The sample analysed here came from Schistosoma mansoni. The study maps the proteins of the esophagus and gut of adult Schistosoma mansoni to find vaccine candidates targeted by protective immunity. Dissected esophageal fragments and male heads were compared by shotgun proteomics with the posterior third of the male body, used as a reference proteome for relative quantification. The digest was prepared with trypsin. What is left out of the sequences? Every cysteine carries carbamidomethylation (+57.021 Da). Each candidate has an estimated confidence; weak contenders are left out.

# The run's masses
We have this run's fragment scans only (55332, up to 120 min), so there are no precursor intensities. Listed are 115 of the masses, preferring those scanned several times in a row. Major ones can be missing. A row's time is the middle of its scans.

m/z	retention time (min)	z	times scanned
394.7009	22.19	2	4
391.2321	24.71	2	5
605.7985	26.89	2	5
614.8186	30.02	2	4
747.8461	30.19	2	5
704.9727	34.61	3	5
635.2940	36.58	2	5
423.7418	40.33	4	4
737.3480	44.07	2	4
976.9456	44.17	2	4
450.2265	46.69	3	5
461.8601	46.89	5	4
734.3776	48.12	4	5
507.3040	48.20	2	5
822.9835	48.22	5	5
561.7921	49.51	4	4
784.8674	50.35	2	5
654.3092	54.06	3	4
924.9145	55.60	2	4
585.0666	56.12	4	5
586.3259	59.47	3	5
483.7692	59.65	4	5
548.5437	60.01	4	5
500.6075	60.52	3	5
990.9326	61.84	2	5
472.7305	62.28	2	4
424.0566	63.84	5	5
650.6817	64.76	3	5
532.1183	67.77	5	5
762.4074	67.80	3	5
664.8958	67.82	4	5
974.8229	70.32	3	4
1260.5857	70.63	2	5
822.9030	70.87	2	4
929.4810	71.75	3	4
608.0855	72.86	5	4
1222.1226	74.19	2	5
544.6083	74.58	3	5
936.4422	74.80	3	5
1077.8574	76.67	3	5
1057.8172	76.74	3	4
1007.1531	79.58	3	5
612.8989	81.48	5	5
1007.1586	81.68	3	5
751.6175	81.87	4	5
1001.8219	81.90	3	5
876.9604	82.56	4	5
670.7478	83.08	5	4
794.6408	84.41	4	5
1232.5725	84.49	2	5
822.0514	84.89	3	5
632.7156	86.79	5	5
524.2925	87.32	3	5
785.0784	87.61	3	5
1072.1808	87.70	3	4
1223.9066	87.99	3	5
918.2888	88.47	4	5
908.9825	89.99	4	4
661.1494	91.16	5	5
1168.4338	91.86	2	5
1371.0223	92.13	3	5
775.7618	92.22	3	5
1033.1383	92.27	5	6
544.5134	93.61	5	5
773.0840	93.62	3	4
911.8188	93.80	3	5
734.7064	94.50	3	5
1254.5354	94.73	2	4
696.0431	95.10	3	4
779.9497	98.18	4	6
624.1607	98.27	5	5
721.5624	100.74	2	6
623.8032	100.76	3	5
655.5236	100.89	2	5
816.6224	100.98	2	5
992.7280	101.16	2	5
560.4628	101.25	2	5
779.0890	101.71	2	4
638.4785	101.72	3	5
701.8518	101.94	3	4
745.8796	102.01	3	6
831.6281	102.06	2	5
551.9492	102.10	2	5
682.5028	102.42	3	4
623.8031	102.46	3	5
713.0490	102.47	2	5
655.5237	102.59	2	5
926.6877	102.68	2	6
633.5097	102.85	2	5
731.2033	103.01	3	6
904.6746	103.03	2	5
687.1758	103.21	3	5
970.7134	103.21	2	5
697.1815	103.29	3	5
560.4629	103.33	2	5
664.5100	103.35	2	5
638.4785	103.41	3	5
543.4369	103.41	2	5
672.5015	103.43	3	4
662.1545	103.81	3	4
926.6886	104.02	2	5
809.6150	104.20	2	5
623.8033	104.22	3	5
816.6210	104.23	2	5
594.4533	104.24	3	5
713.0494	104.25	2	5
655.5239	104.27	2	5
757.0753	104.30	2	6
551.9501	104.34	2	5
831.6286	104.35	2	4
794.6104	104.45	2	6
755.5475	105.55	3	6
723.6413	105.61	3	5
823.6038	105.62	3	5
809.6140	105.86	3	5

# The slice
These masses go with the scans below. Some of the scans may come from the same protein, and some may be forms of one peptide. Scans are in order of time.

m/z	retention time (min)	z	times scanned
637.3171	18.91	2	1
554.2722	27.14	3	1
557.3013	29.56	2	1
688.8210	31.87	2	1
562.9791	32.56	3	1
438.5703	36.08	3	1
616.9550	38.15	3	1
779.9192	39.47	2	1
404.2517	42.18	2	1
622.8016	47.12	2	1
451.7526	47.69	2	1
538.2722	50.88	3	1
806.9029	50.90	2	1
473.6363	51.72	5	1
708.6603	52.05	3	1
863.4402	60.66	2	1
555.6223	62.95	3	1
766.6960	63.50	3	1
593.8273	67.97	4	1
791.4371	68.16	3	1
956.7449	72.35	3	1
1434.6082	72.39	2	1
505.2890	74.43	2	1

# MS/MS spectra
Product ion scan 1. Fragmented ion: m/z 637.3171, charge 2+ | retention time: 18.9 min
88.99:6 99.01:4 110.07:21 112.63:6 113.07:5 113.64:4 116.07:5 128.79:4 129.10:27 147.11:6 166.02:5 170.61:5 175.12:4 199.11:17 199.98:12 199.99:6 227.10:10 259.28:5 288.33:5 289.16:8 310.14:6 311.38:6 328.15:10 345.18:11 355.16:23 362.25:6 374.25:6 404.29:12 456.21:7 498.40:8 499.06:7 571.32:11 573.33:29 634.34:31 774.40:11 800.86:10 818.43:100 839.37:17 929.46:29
Top hit: TPEQPSPSTTTK
Est. probability: 90%
Other contenders: nothing close
What each peak is: y1 (147.11), y6 (634.34), y8 (818.43), b2 (199.11), b3 (328.15), b4 (456.21), y1-H2O (129.10), y9-NH3 (929.46), b3-H2O (310.14), internal-PE (227.10), internal-PEQ (355.16)

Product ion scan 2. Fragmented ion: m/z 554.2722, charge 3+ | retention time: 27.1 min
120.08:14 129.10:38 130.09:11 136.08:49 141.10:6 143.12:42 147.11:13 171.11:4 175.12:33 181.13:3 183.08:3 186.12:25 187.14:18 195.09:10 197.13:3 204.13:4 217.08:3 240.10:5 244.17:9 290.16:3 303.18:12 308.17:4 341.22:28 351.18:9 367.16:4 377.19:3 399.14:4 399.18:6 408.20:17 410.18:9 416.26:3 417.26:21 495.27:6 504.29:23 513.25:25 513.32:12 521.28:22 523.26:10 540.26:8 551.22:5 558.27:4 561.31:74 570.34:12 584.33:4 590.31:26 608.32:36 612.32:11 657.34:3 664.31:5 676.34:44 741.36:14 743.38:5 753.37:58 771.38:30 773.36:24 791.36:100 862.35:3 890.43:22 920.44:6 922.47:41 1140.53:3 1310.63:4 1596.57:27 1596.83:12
Top hit: QRNNVEFSEESPPK
Est. probability: 99%
Other contenders: nothing close
What each peak is: y1 (147.11), y2 (244.17), y3 (341.22), y3^2 (171.11), y7 (773.36), y8 (920.44), b4 (513.25), b5 (612.32), b6 (741.36), y1-H2O (129.10), y1-NH3 (130.09), a5 (584.33), imm(F) (120.08)

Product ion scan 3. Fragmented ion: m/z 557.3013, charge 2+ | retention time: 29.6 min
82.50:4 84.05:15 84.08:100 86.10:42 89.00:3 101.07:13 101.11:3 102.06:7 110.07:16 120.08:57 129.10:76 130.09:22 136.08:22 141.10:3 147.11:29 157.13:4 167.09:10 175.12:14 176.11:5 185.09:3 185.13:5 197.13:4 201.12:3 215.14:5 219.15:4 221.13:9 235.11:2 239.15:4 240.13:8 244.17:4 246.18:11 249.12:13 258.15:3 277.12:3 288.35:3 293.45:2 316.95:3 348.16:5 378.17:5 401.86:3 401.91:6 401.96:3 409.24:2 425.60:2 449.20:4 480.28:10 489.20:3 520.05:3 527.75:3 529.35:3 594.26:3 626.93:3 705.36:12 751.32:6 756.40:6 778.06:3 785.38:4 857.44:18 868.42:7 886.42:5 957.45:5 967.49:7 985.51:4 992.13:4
Top hit: KQTFEAYVK
Est. probability: 99%
Other contenders: nothing close
What each peak is: y1 (147.11), y2 (246.18), y3 (409.24), y4 (480.28), y6 (756.40), y7 (857.44), y8 (985.51), b6 (705.36), b7 (868.42), b8 (967.49), y1-H2O (129.10), y1-NH3 (130.09), b2-H2O (239.15), b2-NH3 (240.13), a1 (101.11), internal-FEA (348.16), internal-TFE (378.17), internal-TFEA (449.20), imm(E-H2O) (84.05), imm(K-NH3) (84.08), imm(Q) (101.07), imm(E) (102.06), imm(F) (120.08), imm(Y) (136.08)

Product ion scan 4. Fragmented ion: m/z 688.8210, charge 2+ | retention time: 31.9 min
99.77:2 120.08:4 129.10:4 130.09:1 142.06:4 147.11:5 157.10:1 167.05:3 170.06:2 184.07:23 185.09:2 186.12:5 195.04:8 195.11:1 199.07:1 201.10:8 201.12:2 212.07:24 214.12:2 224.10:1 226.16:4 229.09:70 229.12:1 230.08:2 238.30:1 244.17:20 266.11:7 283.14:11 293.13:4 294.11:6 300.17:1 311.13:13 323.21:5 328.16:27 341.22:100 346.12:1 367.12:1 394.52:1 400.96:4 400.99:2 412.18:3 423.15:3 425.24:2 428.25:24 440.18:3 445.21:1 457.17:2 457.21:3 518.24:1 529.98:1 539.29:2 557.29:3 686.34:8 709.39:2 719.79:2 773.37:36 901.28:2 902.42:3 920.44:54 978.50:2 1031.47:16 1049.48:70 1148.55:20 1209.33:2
Relative to scan 2, the neutral mass is about 284.17 Da lighter. Shared peaks include scan 2's y1, y2, y3, y7 and y8. Moved by the same mass: that scan's b5 to 328.16 (b3 here), b6 to 457.21 (b4 here).
Top hit: NNVEFSEESPPK
Est. probability: 99%
Other contenders: nothing close
What each peak is: y1 (147.11), y2 (244.17), y3 (341.22), y4 (428.25), y5 (557.29), y6 (686.34), y7 (773.37), y8 (920.44), y9 (1049.48), y10 (1148.55), b2 (229.09), b3 (328.16), b4 (457.21), y1-H2O (129.10), y1-NH3 (130.09), y2-H2O (226.16), y3-H2O (323.21), y5-H2O (539.29), y8-H2O (902.42), y9-H2O (1031.47), b2-NH3 (212.07), b3-NH3 (311.13), b4-NH3 (440.18), a2 (201.10), a3 (300.17), internal-SP-CO (157.10), internal-SP (185.09), internal-NV-CO (186.12), internal-PP (195.11), internal-VE-CO (201.12), internal-NV (214.12), internal-VE (229.12), internal-SEE (346.12), imm(F) (120.08)

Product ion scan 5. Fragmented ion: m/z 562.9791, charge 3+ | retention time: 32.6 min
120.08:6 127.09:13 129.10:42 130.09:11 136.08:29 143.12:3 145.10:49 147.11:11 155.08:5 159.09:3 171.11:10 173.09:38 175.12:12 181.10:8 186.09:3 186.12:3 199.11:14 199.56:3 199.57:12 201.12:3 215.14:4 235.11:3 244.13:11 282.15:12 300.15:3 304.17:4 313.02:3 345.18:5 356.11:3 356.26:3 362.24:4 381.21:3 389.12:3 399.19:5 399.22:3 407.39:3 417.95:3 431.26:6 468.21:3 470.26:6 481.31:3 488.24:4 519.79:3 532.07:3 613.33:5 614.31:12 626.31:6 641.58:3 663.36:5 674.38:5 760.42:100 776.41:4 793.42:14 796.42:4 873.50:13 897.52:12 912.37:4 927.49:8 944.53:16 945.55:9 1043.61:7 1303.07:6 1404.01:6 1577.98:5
Top hit: TAATPTTVAIPTAESKK
Est. probability: 99%
Other contenders: nothing close
What each peak is: y1 (147.11), y3 (362.24), y6 (663.36), y7 (760.42), y8 (873.50), y9 (944.53), y10 (1043.61), b2 (173.09), b3 (244.13), b4 (345.18), y1-H2O (129.10), y1-NH3 (130.09), b2-H2O (155.08), b7-H2O (626.31), b9-H2O (796.42), a2 (145.10), internal-VA-CO (143.12), internal-VA (171.11), internal-TP-H2O (181.10), internal-TP (199.11), internal-TV (201.12), internal-TPT-H2O (282.15), internal-TPT (300.15), internal-PTAE (399.19), internal-PTTV (399.22), internal-PTTVA (470.26), internal-PTAESK (614.31)

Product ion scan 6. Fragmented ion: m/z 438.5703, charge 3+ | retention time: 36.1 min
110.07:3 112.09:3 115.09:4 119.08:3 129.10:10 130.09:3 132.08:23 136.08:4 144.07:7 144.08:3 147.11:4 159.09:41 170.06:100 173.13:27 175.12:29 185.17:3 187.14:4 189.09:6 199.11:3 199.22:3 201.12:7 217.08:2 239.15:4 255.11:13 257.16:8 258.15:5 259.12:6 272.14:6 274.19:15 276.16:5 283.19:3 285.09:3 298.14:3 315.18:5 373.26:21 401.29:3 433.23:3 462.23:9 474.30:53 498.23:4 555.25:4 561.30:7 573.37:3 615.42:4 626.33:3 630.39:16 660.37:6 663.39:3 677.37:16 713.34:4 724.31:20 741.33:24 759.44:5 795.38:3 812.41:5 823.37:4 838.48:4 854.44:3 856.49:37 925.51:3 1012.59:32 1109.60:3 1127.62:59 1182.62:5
Top hit: WDRPEGVTVVR
Est. probability: 99%
Other contenders: nothing close
What each peak is: y1 (175.12), y2 (274.19), y3 (373.26), y4 (474.30), y5 (573.37), y6 (630.39), y7 (759.44), y8 (856.49), y9 (1012.59), y10 (1127.62), b6 (741.33), y2-NH3 (257.16), y8-H2O (838.48), y10-H2O (1109.60), b6-NH3 (724.31), b7-NH3 (823.37), a6 (713.34), internal-VT-CO (173.13), internal-VT (201.12), internal-GVT (258.15), internal-DR (272.14), internal-DRPE (498.23), imm(R-NH3) (112.09), imm(W) (159.09)

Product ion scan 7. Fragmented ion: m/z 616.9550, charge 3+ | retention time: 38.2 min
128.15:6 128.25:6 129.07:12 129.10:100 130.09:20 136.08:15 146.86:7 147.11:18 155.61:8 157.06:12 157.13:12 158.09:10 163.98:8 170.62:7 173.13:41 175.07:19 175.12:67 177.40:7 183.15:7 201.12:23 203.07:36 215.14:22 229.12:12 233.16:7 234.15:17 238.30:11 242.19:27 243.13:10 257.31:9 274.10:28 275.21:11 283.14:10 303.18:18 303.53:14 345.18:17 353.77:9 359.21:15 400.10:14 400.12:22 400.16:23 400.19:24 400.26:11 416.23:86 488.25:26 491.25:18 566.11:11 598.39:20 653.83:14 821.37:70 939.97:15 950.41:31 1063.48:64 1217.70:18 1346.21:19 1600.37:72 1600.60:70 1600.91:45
Top hit: SDAIENGVLESNEQESK
Est. probability: 99%
Other contenders: nothing close
What each peak is: y1 (147.11), y2 (234.15), y4 (491.25), y7 (821.37), y8 (950.41), y9 (1063.48), b2 (203.07), b3 (274.10), y1-H2O (129.10), y1-NH3 (130.09), y3-H2O (345.18), a2 (175.07)

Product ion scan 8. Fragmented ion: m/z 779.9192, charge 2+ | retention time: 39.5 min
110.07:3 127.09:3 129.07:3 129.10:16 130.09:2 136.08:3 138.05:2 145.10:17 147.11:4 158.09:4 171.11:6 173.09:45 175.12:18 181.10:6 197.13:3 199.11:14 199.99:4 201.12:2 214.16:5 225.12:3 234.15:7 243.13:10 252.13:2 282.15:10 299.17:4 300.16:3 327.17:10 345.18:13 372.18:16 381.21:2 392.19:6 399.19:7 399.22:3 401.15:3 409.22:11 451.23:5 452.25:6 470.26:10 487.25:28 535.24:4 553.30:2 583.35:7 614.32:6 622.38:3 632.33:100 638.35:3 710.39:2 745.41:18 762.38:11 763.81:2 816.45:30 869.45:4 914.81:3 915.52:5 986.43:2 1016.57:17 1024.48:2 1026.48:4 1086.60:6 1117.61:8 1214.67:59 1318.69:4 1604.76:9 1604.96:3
Compared with scan 5, this peptide measures about 128.09 Da lighter. The peaks in common include scan 5's b2, b4 and y1. Shifted by that mass: that scan's y3 to 234.15 (y2 here), y7 to 632.33 (y6 here), y8 to 745.41 (y7 here), y9 to 816.45 (y8 here), y10 to 915.52 (y9 here).
Top hit: TAATPTTVAIPTAESK
Est. probability: 99%
Other contenders: nothing close
What each peak is: y1 (147.11), y2 (234.15), y6 (632.33), y7 (745.41), y8 (816.45), y9 (915.52), y10 (1016.57), y11 (1117.61), y12 (1214.67), b2 (173.09), b4 (345.18), y1-H2O (129.10), y1-NH3 (130.09), y6-H2O (614.32), b4-H2O (327.17), a2 (145.10), internal-VA (171.11), internal-TP-H2O (181.10), internal-TP (199.11), internal-TV (201.12), internal-TPT-H2O (282.15), internal-TPT (300.16), internal-PTAE (399.19), internal-PTTV (399.22), internal-PTTVA (470.26), internal-PTTVAI (583.35)

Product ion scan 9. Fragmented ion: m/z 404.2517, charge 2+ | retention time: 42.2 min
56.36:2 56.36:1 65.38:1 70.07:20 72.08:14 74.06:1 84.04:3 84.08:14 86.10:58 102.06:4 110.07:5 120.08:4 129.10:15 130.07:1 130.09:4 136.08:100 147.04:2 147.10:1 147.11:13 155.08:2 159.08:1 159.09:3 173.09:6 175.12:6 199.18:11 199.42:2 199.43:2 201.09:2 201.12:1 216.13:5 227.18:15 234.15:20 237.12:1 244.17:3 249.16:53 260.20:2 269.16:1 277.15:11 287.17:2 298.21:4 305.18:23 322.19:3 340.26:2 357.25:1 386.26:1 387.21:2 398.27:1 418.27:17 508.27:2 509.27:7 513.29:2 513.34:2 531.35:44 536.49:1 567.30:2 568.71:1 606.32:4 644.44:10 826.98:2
Top hit: YLLLASK
Est. probability: 98%
Other contenders: nothing close
What each peak is: y1 (147.11), y2 (234.15), y3 (305.18), y4 (418.27), y5 (531.35), y6 (644.44), b2 (277.15), y1-H2O (129.10), y1-NH3 (130.09), y2-H2O (216.13), y3-H2O (287.17), y4-NH3^2 (201.12), y5-H2O (513.34), a2 (249.16), internal-AS (159.08), internal-LL-CO (199.18), internal-LL (227.18), internal-LLA (298.21), internal-LLL (340.26), imm(K-NH3) (84.08), imm(L/I) (86.10), imm(Y) (136.08)

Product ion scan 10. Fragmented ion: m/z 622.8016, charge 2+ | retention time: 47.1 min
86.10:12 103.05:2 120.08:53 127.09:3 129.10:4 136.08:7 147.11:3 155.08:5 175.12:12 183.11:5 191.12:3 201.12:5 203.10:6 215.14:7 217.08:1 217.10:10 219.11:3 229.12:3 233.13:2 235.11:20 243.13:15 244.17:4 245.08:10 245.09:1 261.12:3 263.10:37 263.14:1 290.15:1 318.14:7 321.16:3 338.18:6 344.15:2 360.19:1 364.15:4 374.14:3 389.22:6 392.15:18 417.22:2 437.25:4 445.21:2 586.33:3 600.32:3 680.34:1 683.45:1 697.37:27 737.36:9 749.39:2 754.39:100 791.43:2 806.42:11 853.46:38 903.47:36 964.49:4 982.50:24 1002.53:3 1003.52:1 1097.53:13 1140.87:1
Top hit: FDEVGPYVYR
Est. probability: 99%
Other contenders: nothing close
What each peak is: y1 (175.12), y2 (338.18), y3 (437.25), y4 (600.32), y5 (697.37), y6 (754.39), y7 (853.46), y8 (982.50), y9 (1097.53), b2 (263.10), b3 (392.15), y2-NH3 (321.16), y5-NH3 (680.34), y6-NH3 (737.36), y8-H2O (964.49), b2-H2O (245.09), b3-H2O (374.14), a2 (235.11), a3 (364.15), internal-GP-CO (127.09), internal-GP (155.08), internal-EV-CO (201.12), internal-DE-CO (217.08), internal-EV (229.12), internal-PY-CO (233.13), internal-DE (245.08), internal-PY (261.12), internal-YV (263.14), internal-GPY (318.14), internal-DEV (344.15), internal-PYV (360.19), internal-VGPY (417.22), imm(F) (120.08), imm(Y) (136.08)
Probable second peptide in the scan: LEVPGYSNPIR, 2+, precursor 622.84. Ions: b2 (243.13), y5 (586.33), y6 (749.39), y7 (806.42), y8 (903.47), y9 (1002.53)

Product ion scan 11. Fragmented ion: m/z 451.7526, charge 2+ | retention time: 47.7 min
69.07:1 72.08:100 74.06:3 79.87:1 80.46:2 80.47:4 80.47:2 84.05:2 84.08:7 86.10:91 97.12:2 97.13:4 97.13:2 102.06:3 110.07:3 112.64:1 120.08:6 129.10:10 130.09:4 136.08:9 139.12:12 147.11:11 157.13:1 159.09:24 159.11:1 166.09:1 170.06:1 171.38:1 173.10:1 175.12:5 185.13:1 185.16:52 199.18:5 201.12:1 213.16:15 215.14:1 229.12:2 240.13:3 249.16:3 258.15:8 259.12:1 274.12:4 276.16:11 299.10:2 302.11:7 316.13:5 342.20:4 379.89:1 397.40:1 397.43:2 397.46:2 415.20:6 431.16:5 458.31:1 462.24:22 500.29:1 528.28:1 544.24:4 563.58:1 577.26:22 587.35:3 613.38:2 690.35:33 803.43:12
Top hit: VLIDWEK
Est. probability: 99%
Other contenders: nothing close
What each peak is: y1 (147.11), y2 (276.16), y3 (462.24), y4 (577.26), y5 (690.35), y6 (803.43), b2 (213.16), y1-H2O (129.10), y1-NH3 (130.09), y2-H2O (258.15), a2 (185.16), internal-ID-CO (201.12), internal-ID (229.12), internal-DW-CO (274.12), internal-DW (302.11), internal-WE (316.13), internal-LID (342.20), internal-IDW (415.20), internal-DWE (431.16), internal-LIDW (528.28), internal-IDWE (544.24), imm(V) (72.08), imm(E-H2O) (84.05), imm(K-NH3) (84.08), imm(L/I) (86.10), imm(E) (102.06), imm(W) (159.09)

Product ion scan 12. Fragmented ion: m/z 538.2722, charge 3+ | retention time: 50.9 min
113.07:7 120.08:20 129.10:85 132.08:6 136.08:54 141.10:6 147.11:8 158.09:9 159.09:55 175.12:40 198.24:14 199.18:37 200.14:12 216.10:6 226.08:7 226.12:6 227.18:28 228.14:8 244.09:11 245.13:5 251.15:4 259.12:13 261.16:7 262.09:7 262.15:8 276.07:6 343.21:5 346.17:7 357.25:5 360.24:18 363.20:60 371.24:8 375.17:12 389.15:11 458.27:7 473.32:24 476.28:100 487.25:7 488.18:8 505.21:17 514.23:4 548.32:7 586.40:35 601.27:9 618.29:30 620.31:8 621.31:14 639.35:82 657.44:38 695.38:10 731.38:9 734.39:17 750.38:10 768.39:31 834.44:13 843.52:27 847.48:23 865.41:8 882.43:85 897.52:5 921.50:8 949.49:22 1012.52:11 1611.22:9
Top hit: DKM(+15.99)NLLNEYLTSR
Est. probability: 95%
Other contenders: nothing close
What each peak is: y1 (175.12), y2 (262.15), y3 (363.20), y4 (476.28), y5 (639.35), y6 (768.39), y7 (882.43), b4 (505.21), b5 (618.29), b6 (731.38), y1-NH3 (158.09), y2-NH3 (245.13), y3-NH3 (346.17), y4-H2O (458.27), y6-H2O (750.38), y7-NH3 (865.41), b2-H2O (226.12), b4-NH3 (488.18), b5-NH3 (601.27), internal-LL-CO (199.18), internal-NL-CO (200.14), internal-NE-CO (216.10), internal-NE-H2O (226.08), internal-LL (227.18), internal-NL (228.14), internal-NE (244.09), internal-M(+15.99)N (262.09), internal-M(+15.99)NL (375.17), imm(Y) (136.08)

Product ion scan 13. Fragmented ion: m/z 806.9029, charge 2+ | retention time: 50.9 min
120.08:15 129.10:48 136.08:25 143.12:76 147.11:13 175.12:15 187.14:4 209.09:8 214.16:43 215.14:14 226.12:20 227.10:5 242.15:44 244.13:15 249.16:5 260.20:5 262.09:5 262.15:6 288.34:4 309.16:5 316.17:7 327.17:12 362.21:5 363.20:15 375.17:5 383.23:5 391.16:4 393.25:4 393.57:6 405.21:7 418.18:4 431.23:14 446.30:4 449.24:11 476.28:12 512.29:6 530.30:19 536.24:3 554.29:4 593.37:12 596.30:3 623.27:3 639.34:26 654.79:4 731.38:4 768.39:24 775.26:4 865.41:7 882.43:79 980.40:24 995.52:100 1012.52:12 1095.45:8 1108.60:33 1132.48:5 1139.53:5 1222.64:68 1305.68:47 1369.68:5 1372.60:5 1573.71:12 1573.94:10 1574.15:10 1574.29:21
The same neutral mass as scan 12, in a different charge state and at about the same time. The peaks in common include that scan's b6, y1, y2, y3, y4, y5, y6 and y7.
Top hit: DKM(+15.99)NLLNEYLTSR
Est. probability: 99%
Other contenders: nothing close
What each peak is: y1 (175.12), y2 (262.15), y3 (363.20), y4 (476.28), y5 (639.34), y6 (768.39), y7 (882.43), y8 (995.52), y9 (1108.60), y10 (1222.64), y11 (1369.68), b2 (244.13), b3 (391.16), b6 (731.38), y7-NH3 (865.41), y11-CH4SO (1305.68), b2-H2O (226.12), b2-NH3 (227.10), b3-CH4SO (327.17), b5-CH4SO (554.29), internal-LT-CO (187.14), internal-LT (215.14), internal-M(+15.99)N (262.09), internal-M(+15.99)NL (375.17), imm(Y) (136.08)

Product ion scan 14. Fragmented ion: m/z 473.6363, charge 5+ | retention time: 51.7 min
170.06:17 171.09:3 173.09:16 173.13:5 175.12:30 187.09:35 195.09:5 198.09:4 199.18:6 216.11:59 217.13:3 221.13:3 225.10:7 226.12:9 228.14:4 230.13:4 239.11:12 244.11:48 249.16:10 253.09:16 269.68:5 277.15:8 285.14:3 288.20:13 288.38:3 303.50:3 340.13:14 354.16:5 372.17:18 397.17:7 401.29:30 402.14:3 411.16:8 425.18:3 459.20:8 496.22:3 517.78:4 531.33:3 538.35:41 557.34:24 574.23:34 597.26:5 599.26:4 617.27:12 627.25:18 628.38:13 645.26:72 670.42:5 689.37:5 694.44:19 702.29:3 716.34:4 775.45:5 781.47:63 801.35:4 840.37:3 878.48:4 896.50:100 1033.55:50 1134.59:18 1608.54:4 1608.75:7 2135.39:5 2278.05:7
Top hit: SFHSDAVGWATATHDSGVHLLR
Est. probability: 99%
Other contenders: nothing close
What each peak is: y1 (175.12), y2 (288.20), y3 (401.29), y4 (538.35), y4^2 (269.68), y6 (694.44), y7 (781.47), y8 (896.50), y9 (1033.55), y13^2 (689.37), b3 (372.17), b4 (459.20), b5 (574.23), b6 (645.26), b8 (801.35), y8-H2O (878.48), b3-H2O (354.16), b6-H2O (627.25), a6 (617.27), internal-AT (173.09), internal-GW-CO (216.11), internal-HS (225.10), internal-AVG (228.14), internal-TH (239.11), internal-GW (244.11), internal-HD (253.09), internal-FH (285.14), internal-HSD (340.13), internal-HSDA (411.16), internal-ATHD (425.18)

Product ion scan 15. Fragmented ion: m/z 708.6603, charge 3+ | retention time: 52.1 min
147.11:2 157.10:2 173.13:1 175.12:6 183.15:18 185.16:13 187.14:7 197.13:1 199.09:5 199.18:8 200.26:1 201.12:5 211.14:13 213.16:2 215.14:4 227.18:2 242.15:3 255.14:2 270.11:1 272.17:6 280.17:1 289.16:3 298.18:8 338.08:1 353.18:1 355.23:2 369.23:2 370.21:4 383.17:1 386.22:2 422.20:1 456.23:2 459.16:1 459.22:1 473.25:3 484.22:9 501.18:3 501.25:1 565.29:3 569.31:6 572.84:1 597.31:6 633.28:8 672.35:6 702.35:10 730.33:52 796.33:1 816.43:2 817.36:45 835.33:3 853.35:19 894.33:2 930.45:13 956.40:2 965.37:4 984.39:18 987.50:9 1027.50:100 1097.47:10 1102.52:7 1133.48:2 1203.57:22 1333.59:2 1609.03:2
Top hit: AGPDCPPTGMIPLSPCSNPR
Est. probability: 99%
Other contenders: nothing close
What each peak is: y1 (175.12), y2 (272.17), y3 (386.22), y4 (473.25), y5 (633.28), y6 (730.33), y7 (817.36), y8 (930.45), y9 (1027.50), b5 (501.18), b8 (796.33), b9 (853.35), b10 (984.39), b11 (1097.47), y2-NH3 (255.14), b9-H2O (835.33), a10 (956.40), internal-LS-CO (173.13), internal-IP-CO (183.15), internal-LS (201.12), internal-IP (211.14), internal-GPD (270.11), internal-PLS-H2O (280.17), internal-PLS (298.18), internal-PPTG (353.18), internal-PCSN (459.16), internal-PPTGM (484.22), internal-PPTGMI (597.31)

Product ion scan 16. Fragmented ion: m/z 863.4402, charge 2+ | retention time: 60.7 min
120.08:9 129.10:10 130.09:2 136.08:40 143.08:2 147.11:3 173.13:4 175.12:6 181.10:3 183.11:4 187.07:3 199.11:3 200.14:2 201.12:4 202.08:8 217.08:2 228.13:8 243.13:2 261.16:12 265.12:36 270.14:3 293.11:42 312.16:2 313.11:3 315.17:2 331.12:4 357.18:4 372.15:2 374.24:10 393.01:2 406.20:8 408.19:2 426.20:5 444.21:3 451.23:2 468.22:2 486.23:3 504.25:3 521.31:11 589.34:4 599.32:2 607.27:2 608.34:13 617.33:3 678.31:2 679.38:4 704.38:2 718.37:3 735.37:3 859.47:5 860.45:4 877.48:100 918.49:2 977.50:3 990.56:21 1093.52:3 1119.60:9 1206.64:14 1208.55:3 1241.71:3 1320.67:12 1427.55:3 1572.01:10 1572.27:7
Top hit: YELNSELPTASFLNK
Est. probability: 99%
Other contenders: nothing close
What each peak is: y1 (147.11), y2 (261.16), y3 (374.24), y4 (521.31), y5 (608.34), y6 (679.38), y8 (877.48), y9 (990.56), y10 (1119.60), y11 (1206.64), y12 (1320.67), b2 (293.11), b3 (406.20), b5 (607.27), y1-H2O (129.10), y1-NH3 (130.09), y8-H2O (859.47), y8-NH3 (860.45), a2 (265.12), internal-PT-H2O (181.10), internal-PT (199.11), internal-LN-CO (200.14), internal-NS (202.08), internal-SE (217.08), internal-LN (228.13), internal-EL (243.13), internal-PTA (270.14), internal-NSE-H2O (313.11), internal-LNS (315.17), internal-NSE (331.12), internal-ELN (357.18), internal-ELNS (444.21), internal-PTASF (504.25), internal-PTASFL (617.33), imm(F) (120.08), imm(Y) (136.08)

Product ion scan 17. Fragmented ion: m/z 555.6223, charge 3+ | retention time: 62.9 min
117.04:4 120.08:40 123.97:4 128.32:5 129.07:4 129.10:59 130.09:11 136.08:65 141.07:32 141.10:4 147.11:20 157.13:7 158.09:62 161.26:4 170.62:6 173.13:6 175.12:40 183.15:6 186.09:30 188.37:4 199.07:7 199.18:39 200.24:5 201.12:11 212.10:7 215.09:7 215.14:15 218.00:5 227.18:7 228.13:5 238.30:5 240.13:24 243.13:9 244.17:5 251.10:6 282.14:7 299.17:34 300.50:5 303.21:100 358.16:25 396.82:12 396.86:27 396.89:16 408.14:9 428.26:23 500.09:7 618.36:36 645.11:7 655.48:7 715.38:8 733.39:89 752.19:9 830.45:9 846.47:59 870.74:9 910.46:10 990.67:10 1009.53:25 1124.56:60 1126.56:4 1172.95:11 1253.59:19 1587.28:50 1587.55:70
Top hit: NALIEDYIDSLDKR
Est. probability: 99%
Other contenders: nothing close
What each peak is: y1 (175.12), y2 (303.21), y5 (618.36), y6 (733.39), y7 (846.47), y8 (1009.53), y9 (1124.56), y10 (1253.59), b2 (186.09), b3 (299.17), y6-H2O (715.38), b3-NH3 (282.14), a2 (158.09), internal-SL-CO (173.13), internal-LI-CO (199.18), internal-SL (201.12), internal-IE-CO (215.14), internal-LI (227.18), internal-IE (243.13), internal-IED (358.16), internal-EDY (408.14), imm(Y) (136.08)

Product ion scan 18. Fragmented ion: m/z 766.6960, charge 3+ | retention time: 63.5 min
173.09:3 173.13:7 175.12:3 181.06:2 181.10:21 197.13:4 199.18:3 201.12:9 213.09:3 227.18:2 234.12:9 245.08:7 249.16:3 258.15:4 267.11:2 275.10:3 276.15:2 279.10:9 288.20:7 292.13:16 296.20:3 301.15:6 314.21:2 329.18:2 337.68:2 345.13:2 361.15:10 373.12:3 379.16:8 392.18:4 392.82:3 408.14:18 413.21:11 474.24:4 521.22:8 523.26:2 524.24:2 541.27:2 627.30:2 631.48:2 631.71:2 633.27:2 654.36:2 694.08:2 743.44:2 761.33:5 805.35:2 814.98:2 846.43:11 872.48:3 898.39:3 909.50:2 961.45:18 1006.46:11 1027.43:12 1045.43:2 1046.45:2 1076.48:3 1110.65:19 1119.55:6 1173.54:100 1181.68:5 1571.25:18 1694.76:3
Top hit: YQSLIYDEIPDCFLQHEK
Est. probability: 99%
Other contenders: nothing close
What each peak is: y2 (276.15), y3 (413.21), y4 (541.27), y5 (654.36), y7 (961.45), y8 (1076.48), y9 (1173.54), b2 (292.13), b3 (379.16), y2-H2O (258.15), y4-H2O (523.26), y4-NH3 (524.24), b2-NH3 (275.10), b3-H2O (361.15), b4-H2O (474.24), internal-SL-CO (173.13), internal-LI-CO (199.18), internal-SL (201.12), internal-PD (213.09), internal-LI (227.18), internal-DE (245.08), internal-HE (267.11), internal-YD (279.10), internal-SLI-H2O (296.20), internal-SLI (314.21), internal-QSL (329.18), internal-PDC (373.12), internal-IYD (392.18), internal-YDE (408.14), internal-IYDE (521.22), internal-PDCFL (633.27), internal-PDCFLQ (761.33)
Probable second peptide in the scan: TAQLLCPSSWIEK, 2+, precursor 766.89. Ions: b2 (173.09), b3 (301.15), y7 (846.43), y8 (1006.46), y9 (1119.55)

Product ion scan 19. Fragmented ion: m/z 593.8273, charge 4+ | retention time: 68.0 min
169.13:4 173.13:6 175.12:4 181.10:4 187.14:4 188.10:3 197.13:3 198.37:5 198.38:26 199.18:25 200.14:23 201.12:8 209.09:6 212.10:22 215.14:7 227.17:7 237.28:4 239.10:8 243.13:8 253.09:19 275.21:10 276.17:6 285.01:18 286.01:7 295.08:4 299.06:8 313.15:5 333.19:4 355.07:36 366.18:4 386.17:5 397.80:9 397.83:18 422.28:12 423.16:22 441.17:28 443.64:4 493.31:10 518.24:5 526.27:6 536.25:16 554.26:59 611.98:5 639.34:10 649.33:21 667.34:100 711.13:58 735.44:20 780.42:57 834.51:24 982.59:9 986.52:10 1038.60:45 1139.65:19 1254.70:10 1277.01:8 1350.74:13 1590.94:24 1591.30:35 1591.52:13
Top hit: HDSTILLIEPNTGFVLEAFKK
Est. probability: 99%
Other contenders: nothing close
What each peak is: y2 (275.21), y3 (422.28), y4 (493.31), y6 (735.44), y7 (834.51), y9 (1038.60), y10 (1139.65), y12 (1350.74), b2 (253.09), b4 (441.17), b5 (554.26), b6 (667.34), b7 (780.42), b4-H2O (423.16), b5-H2O (536.25), b6-H2O (649.33), a6 (639.34), internal-TI-CO (187.14), internal-TI-H2O (197.13), internal-IL-CO (199.18), internal-PN (212.10), internal-TI (215.14), internal-IL (227.17), internal-IE (243.13), internal-FK (276.17), internal-PNT (313.15)

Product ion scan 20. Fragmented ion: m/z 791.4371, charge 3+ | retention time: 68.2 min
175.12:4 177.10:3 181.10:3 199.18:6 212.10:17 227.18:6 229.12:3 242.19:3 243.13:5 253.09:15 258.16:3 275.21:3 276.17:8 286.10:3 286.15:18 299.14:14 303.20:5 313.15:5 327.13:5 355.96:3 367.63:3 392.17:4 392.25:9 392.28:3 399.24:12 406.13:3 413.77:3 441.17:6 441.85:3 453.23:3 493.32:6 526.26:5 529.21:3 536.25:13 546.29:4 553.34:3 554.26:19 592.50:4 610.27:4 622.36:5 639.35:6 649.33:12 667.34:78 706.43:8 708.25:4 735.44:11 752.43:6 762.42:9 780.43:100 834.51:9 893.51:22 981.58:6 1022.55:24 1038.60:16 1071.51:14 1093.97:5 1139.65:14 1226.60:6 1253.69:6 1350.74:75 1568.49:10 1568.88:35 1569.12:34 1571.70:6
Same neutral mass as scan 19, in a different charge state and at about the same time. Shared peaks include that scan's b7, y2, y4, y6, y7, y9, y10 and y12.
Top hit: HDSTILLIEPNTGFVLEAFKK
Est. probability: 99%
Other contenders: nothing close
What each peak is: y2 (275.21), y4 (493.32), y5 (622.36), y6 (735.44), y7 (834.51), y8 (981.58), y9 (1038.60), y10 (1139.65), y11 (1253.69), y12 (1350.74), b2 (253.09), b4 (441.17), b5 (554.26), b6 (667.34), b7 (780.43), b8 (893.51), b9 (1022.55), b5-H2O (536.25), b6-H2O (649.33), b7-H2O (762.42), a6 (639.35), a7 (752.43), internal-IL-CO (199.18), internal-PN (212.10), internal-IL (227.18), internal-IE (243.13), internal-FK (276.17), internal-PNT (313.15)

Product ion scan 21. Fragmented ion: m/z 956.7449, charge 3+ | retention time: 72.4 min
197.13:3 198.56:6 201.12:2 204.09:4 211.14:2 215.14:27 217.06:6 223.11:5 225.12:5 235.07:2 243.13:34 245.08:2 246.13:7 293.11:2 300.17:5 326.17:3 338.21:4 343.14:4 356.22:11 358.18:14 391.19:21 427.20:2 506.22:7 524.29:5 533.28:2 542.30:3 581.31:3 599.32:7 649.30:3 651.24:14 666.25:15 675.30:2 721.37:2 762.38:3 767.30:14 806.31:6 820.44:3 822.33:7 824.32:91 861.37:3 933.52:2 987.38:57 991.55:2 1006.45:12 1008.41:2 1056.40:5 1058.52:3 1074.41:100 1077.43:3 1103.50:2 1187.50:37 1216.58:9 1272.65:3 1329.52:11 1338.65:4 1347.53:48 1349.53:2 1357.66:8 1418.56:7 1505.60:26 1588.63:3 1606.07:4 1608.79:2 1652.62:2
Top hit: EIIWGYEDPLM(+15.99)SACLSYGTCDTDR
Est. probability: 99%
Other contenders: nothing close
What each peak is: y3 (391.19), y4 (506.22), y5 (666.25), y6 (767.30), y7 (824.32), y8 (987.38), y9 (1074.41), y10 (1187.50), y11 (1347.53), y12 (1418.56), y13 (1505.60), y14 (1652.62), b2 (243.13), b3 (356.22), b4 (542.30), b5 (599.32), b6 (762.38), b8 (1006.45), b9 (1103.50), b10 (1216.58), y7-H2O (806.31), y9-H2O (1056.40), y11-H2O (1329.52), y14-CH4SO (1588.63), b2-H2O (225.12), b3-H2O (338.21), b4-H2O (524.29), b5-H2O (581.31), a2 (215.14), internal-LS (201.12), internal-PL (211.14), internal-M(+15.99)S-H2O (217.06), internal-M(+15.99)S (235.07), internal-ED (245.08), internal-YE (293.11), internal-IW (300.17), internal-DPL (326.17), internal-PLM(+15.99) (358.18)

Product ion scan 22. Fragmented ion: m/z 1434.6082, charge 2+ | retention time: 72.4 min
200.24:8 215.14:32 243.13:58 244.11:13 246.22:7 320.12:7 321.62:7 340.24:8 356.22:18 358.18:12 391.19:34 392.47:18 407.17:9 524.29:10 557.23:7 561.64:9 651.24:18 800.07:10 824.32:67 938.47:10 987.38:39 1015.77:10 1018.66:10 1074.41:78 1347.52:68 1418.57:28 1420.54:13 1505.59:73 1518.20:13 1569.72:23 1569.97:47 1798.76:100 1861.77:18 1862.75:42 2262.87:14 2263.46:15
Same neutral mass as scan 21, at another charge and at about the same time. Recurring here: that scan's b3, y3, y7, y8, y9, y11, y12 and y13.
Top hit: EIIWGYEDPLM(+15.99)SACLSYGTCDTDR
Est. probability: 90%
Other contenders: nothing close
What each peak is: y3 (391.19), y7 (824.32), y8 (987.38), y9 (1074.41), y11 (1347.52), y12 (1418.57), y13 (1505.59), y16 (1862.75), b2 (243.13), b3 (356.22), y16-CH4SO (1798.76), b4-H2O (524.29), a2 (215.14), internal-WG (244.11), internal-PLM(+15.99) (358.18), internal-WGY (407.17)

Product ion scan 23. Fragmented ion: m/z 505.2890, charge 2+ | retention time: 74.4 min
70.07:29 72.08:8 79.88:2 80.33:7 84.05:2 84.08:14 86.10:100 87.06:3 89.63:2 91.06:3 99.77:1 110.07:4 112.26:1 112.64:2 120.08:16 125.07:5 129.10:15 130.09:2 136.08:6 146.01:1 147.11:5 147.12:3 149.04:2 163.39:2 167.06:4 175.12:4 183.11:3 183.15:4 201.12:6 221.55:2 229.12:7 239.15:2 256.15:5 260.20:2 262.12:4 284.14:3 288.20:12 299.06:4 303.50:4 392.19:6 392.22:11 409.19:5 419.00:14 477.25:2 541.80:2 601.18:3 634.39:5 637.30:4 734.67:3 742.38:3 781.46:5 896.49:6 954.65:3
Top hit: IDFFNLLK
Est. probability: 99%
Other contenders: nothing close
What each peak is: y1 (147.11), y2 (260.20), y5 (634.39), y6 (781.46), y7 (896.49), b2 (229.12), b5 (637.30), y1-H2O (129.10), y1-NH3 (130.09), a2 (201.12), internal-FN (262.12), internal-FFN (409.19), imm(K-NH3) (84.08), imm(L/I) (86.10), imm(N) (87.06), imm(F) (120.08)

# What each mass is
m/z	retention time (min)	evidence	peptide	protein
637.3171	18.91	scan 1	TPEQPSPSTTTK	Transcriptional cofactor CA150 (A0A5K4F278)
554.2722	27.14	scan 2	QRNNVEFSEESPPK	CD36-like class B scavenger receptor (A0A3Q0KCC0)
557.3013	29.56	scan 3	KQTFEAYVK	Transcriptional cofactor CA150 (A0A5K4F278)
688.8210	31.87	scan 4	NNVEFSEESPPK	CD36-like class B scavenger receptor (A0A3Q0KCC0)
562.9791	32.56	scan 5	TAATPTTVAIPTAESKK	Transcriptional cofactor CA150 (A0A5K4F278)
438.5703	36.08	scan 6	WDRPEGVTVVR	Transcriptional cofactor CA150 (A0A5K4F278)
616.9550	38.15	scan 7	SDAIENGVLESNEQESK	Transcriptional cofactor CA150 (A0A5K4F278)
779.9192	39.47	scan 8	TAATPTTVAIPTAESK	Transcriptional cofactor CA150 (A0A5K4F278)
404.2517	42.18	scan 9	YLLLASK	Transcriptional cofactor CA150 (A0A5K4F278)
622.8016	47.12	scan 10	FDEVGPYVYR	CD36-like class B scavenger receptor (A0A3Q0KCC0)
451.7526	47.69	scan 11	VLIDWEK	Transcriptional cofactor CA150 (A0A5K4F278)
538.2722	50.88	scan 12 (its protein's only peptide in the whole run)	DKM(+15.99)NLLNEYLTSR	Secreted protein (A0A5K4F4B1) (rests on one peptide)
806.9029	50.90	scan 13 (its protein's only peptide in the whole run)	DKM(+15.99)NLLNEYLTSR	Secreted protein (A0A5K4F4B1) (rests on one peptide)
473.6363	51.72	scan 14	SFHSDAVGWATATHDSGVHLLR	CD36-like class B scavenger receptor (A0A3Q0KCC0)
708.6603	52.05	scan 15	AGPDCPPTGMIPLSPCSNPR	CD36-like class B scavenger receptor (A0A3Q0KCC0)
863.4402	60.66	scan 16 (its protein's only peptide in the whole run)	YELNSELPTASFLNK	Protein MIX23 (G4VKL7) (rests on one peptide)
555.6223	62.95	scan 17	NALIEDYIDSLDKR	Transcriptional cofactor CA150 (A0A5K4F278)
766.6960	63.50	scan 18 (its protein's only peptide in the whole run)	YQSLIYDEIPDCFLQHEK	Delta-like protein (A0A3Q0KFR5) (rests on one peptide)
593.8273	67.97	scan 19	HDSTILLIEPNTGFVLEAFKK	CD36-like class B scavenger receptor (A0A3Q0KCC0)
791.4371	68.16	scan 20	HDSTILLIEPNTGFVLEAFKK	CD36-like class B scavenger receptor (A0A3Q0KCC0)
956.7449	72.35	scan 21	EIIWGYEDPLM(+15.99)SACLSYGTCDTDR	CD36-like class B scavenger receptor (A0A3Q0KCC0)
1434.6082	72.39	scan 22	EIIWGYEDPLM(+15.99)SACLSYGTCDTDR	CD36-like class B scavenger receptor (A0A3Q0KCC0)
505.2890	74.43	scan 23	IDFFNLLK	Transcriptional cofactor CA150 (A0A5K4F278)

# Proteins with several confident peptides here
- Scans 1, 3, 5, 6, 7, 8, 9, 11, 17 and 23: 10 peptides of Transcriptional cofactor CA150 (A0A5K4F278). These scans cover residues 561-571, 642-648, 658-686, 704-720, 916-922, 925-933, 1019-1026 and 1295-1308 of its 1324 residues.
- Scans 2, 4, 10, 14, 15, 19, 20, 21 and 22: 7 peptides of CD36-like class B scavenger receptor (A0A3Q0KCC0). These scans cover residues 87-96, 100-113, 175-198, 276-297, 323-342 and 375-395 of its 545 residues.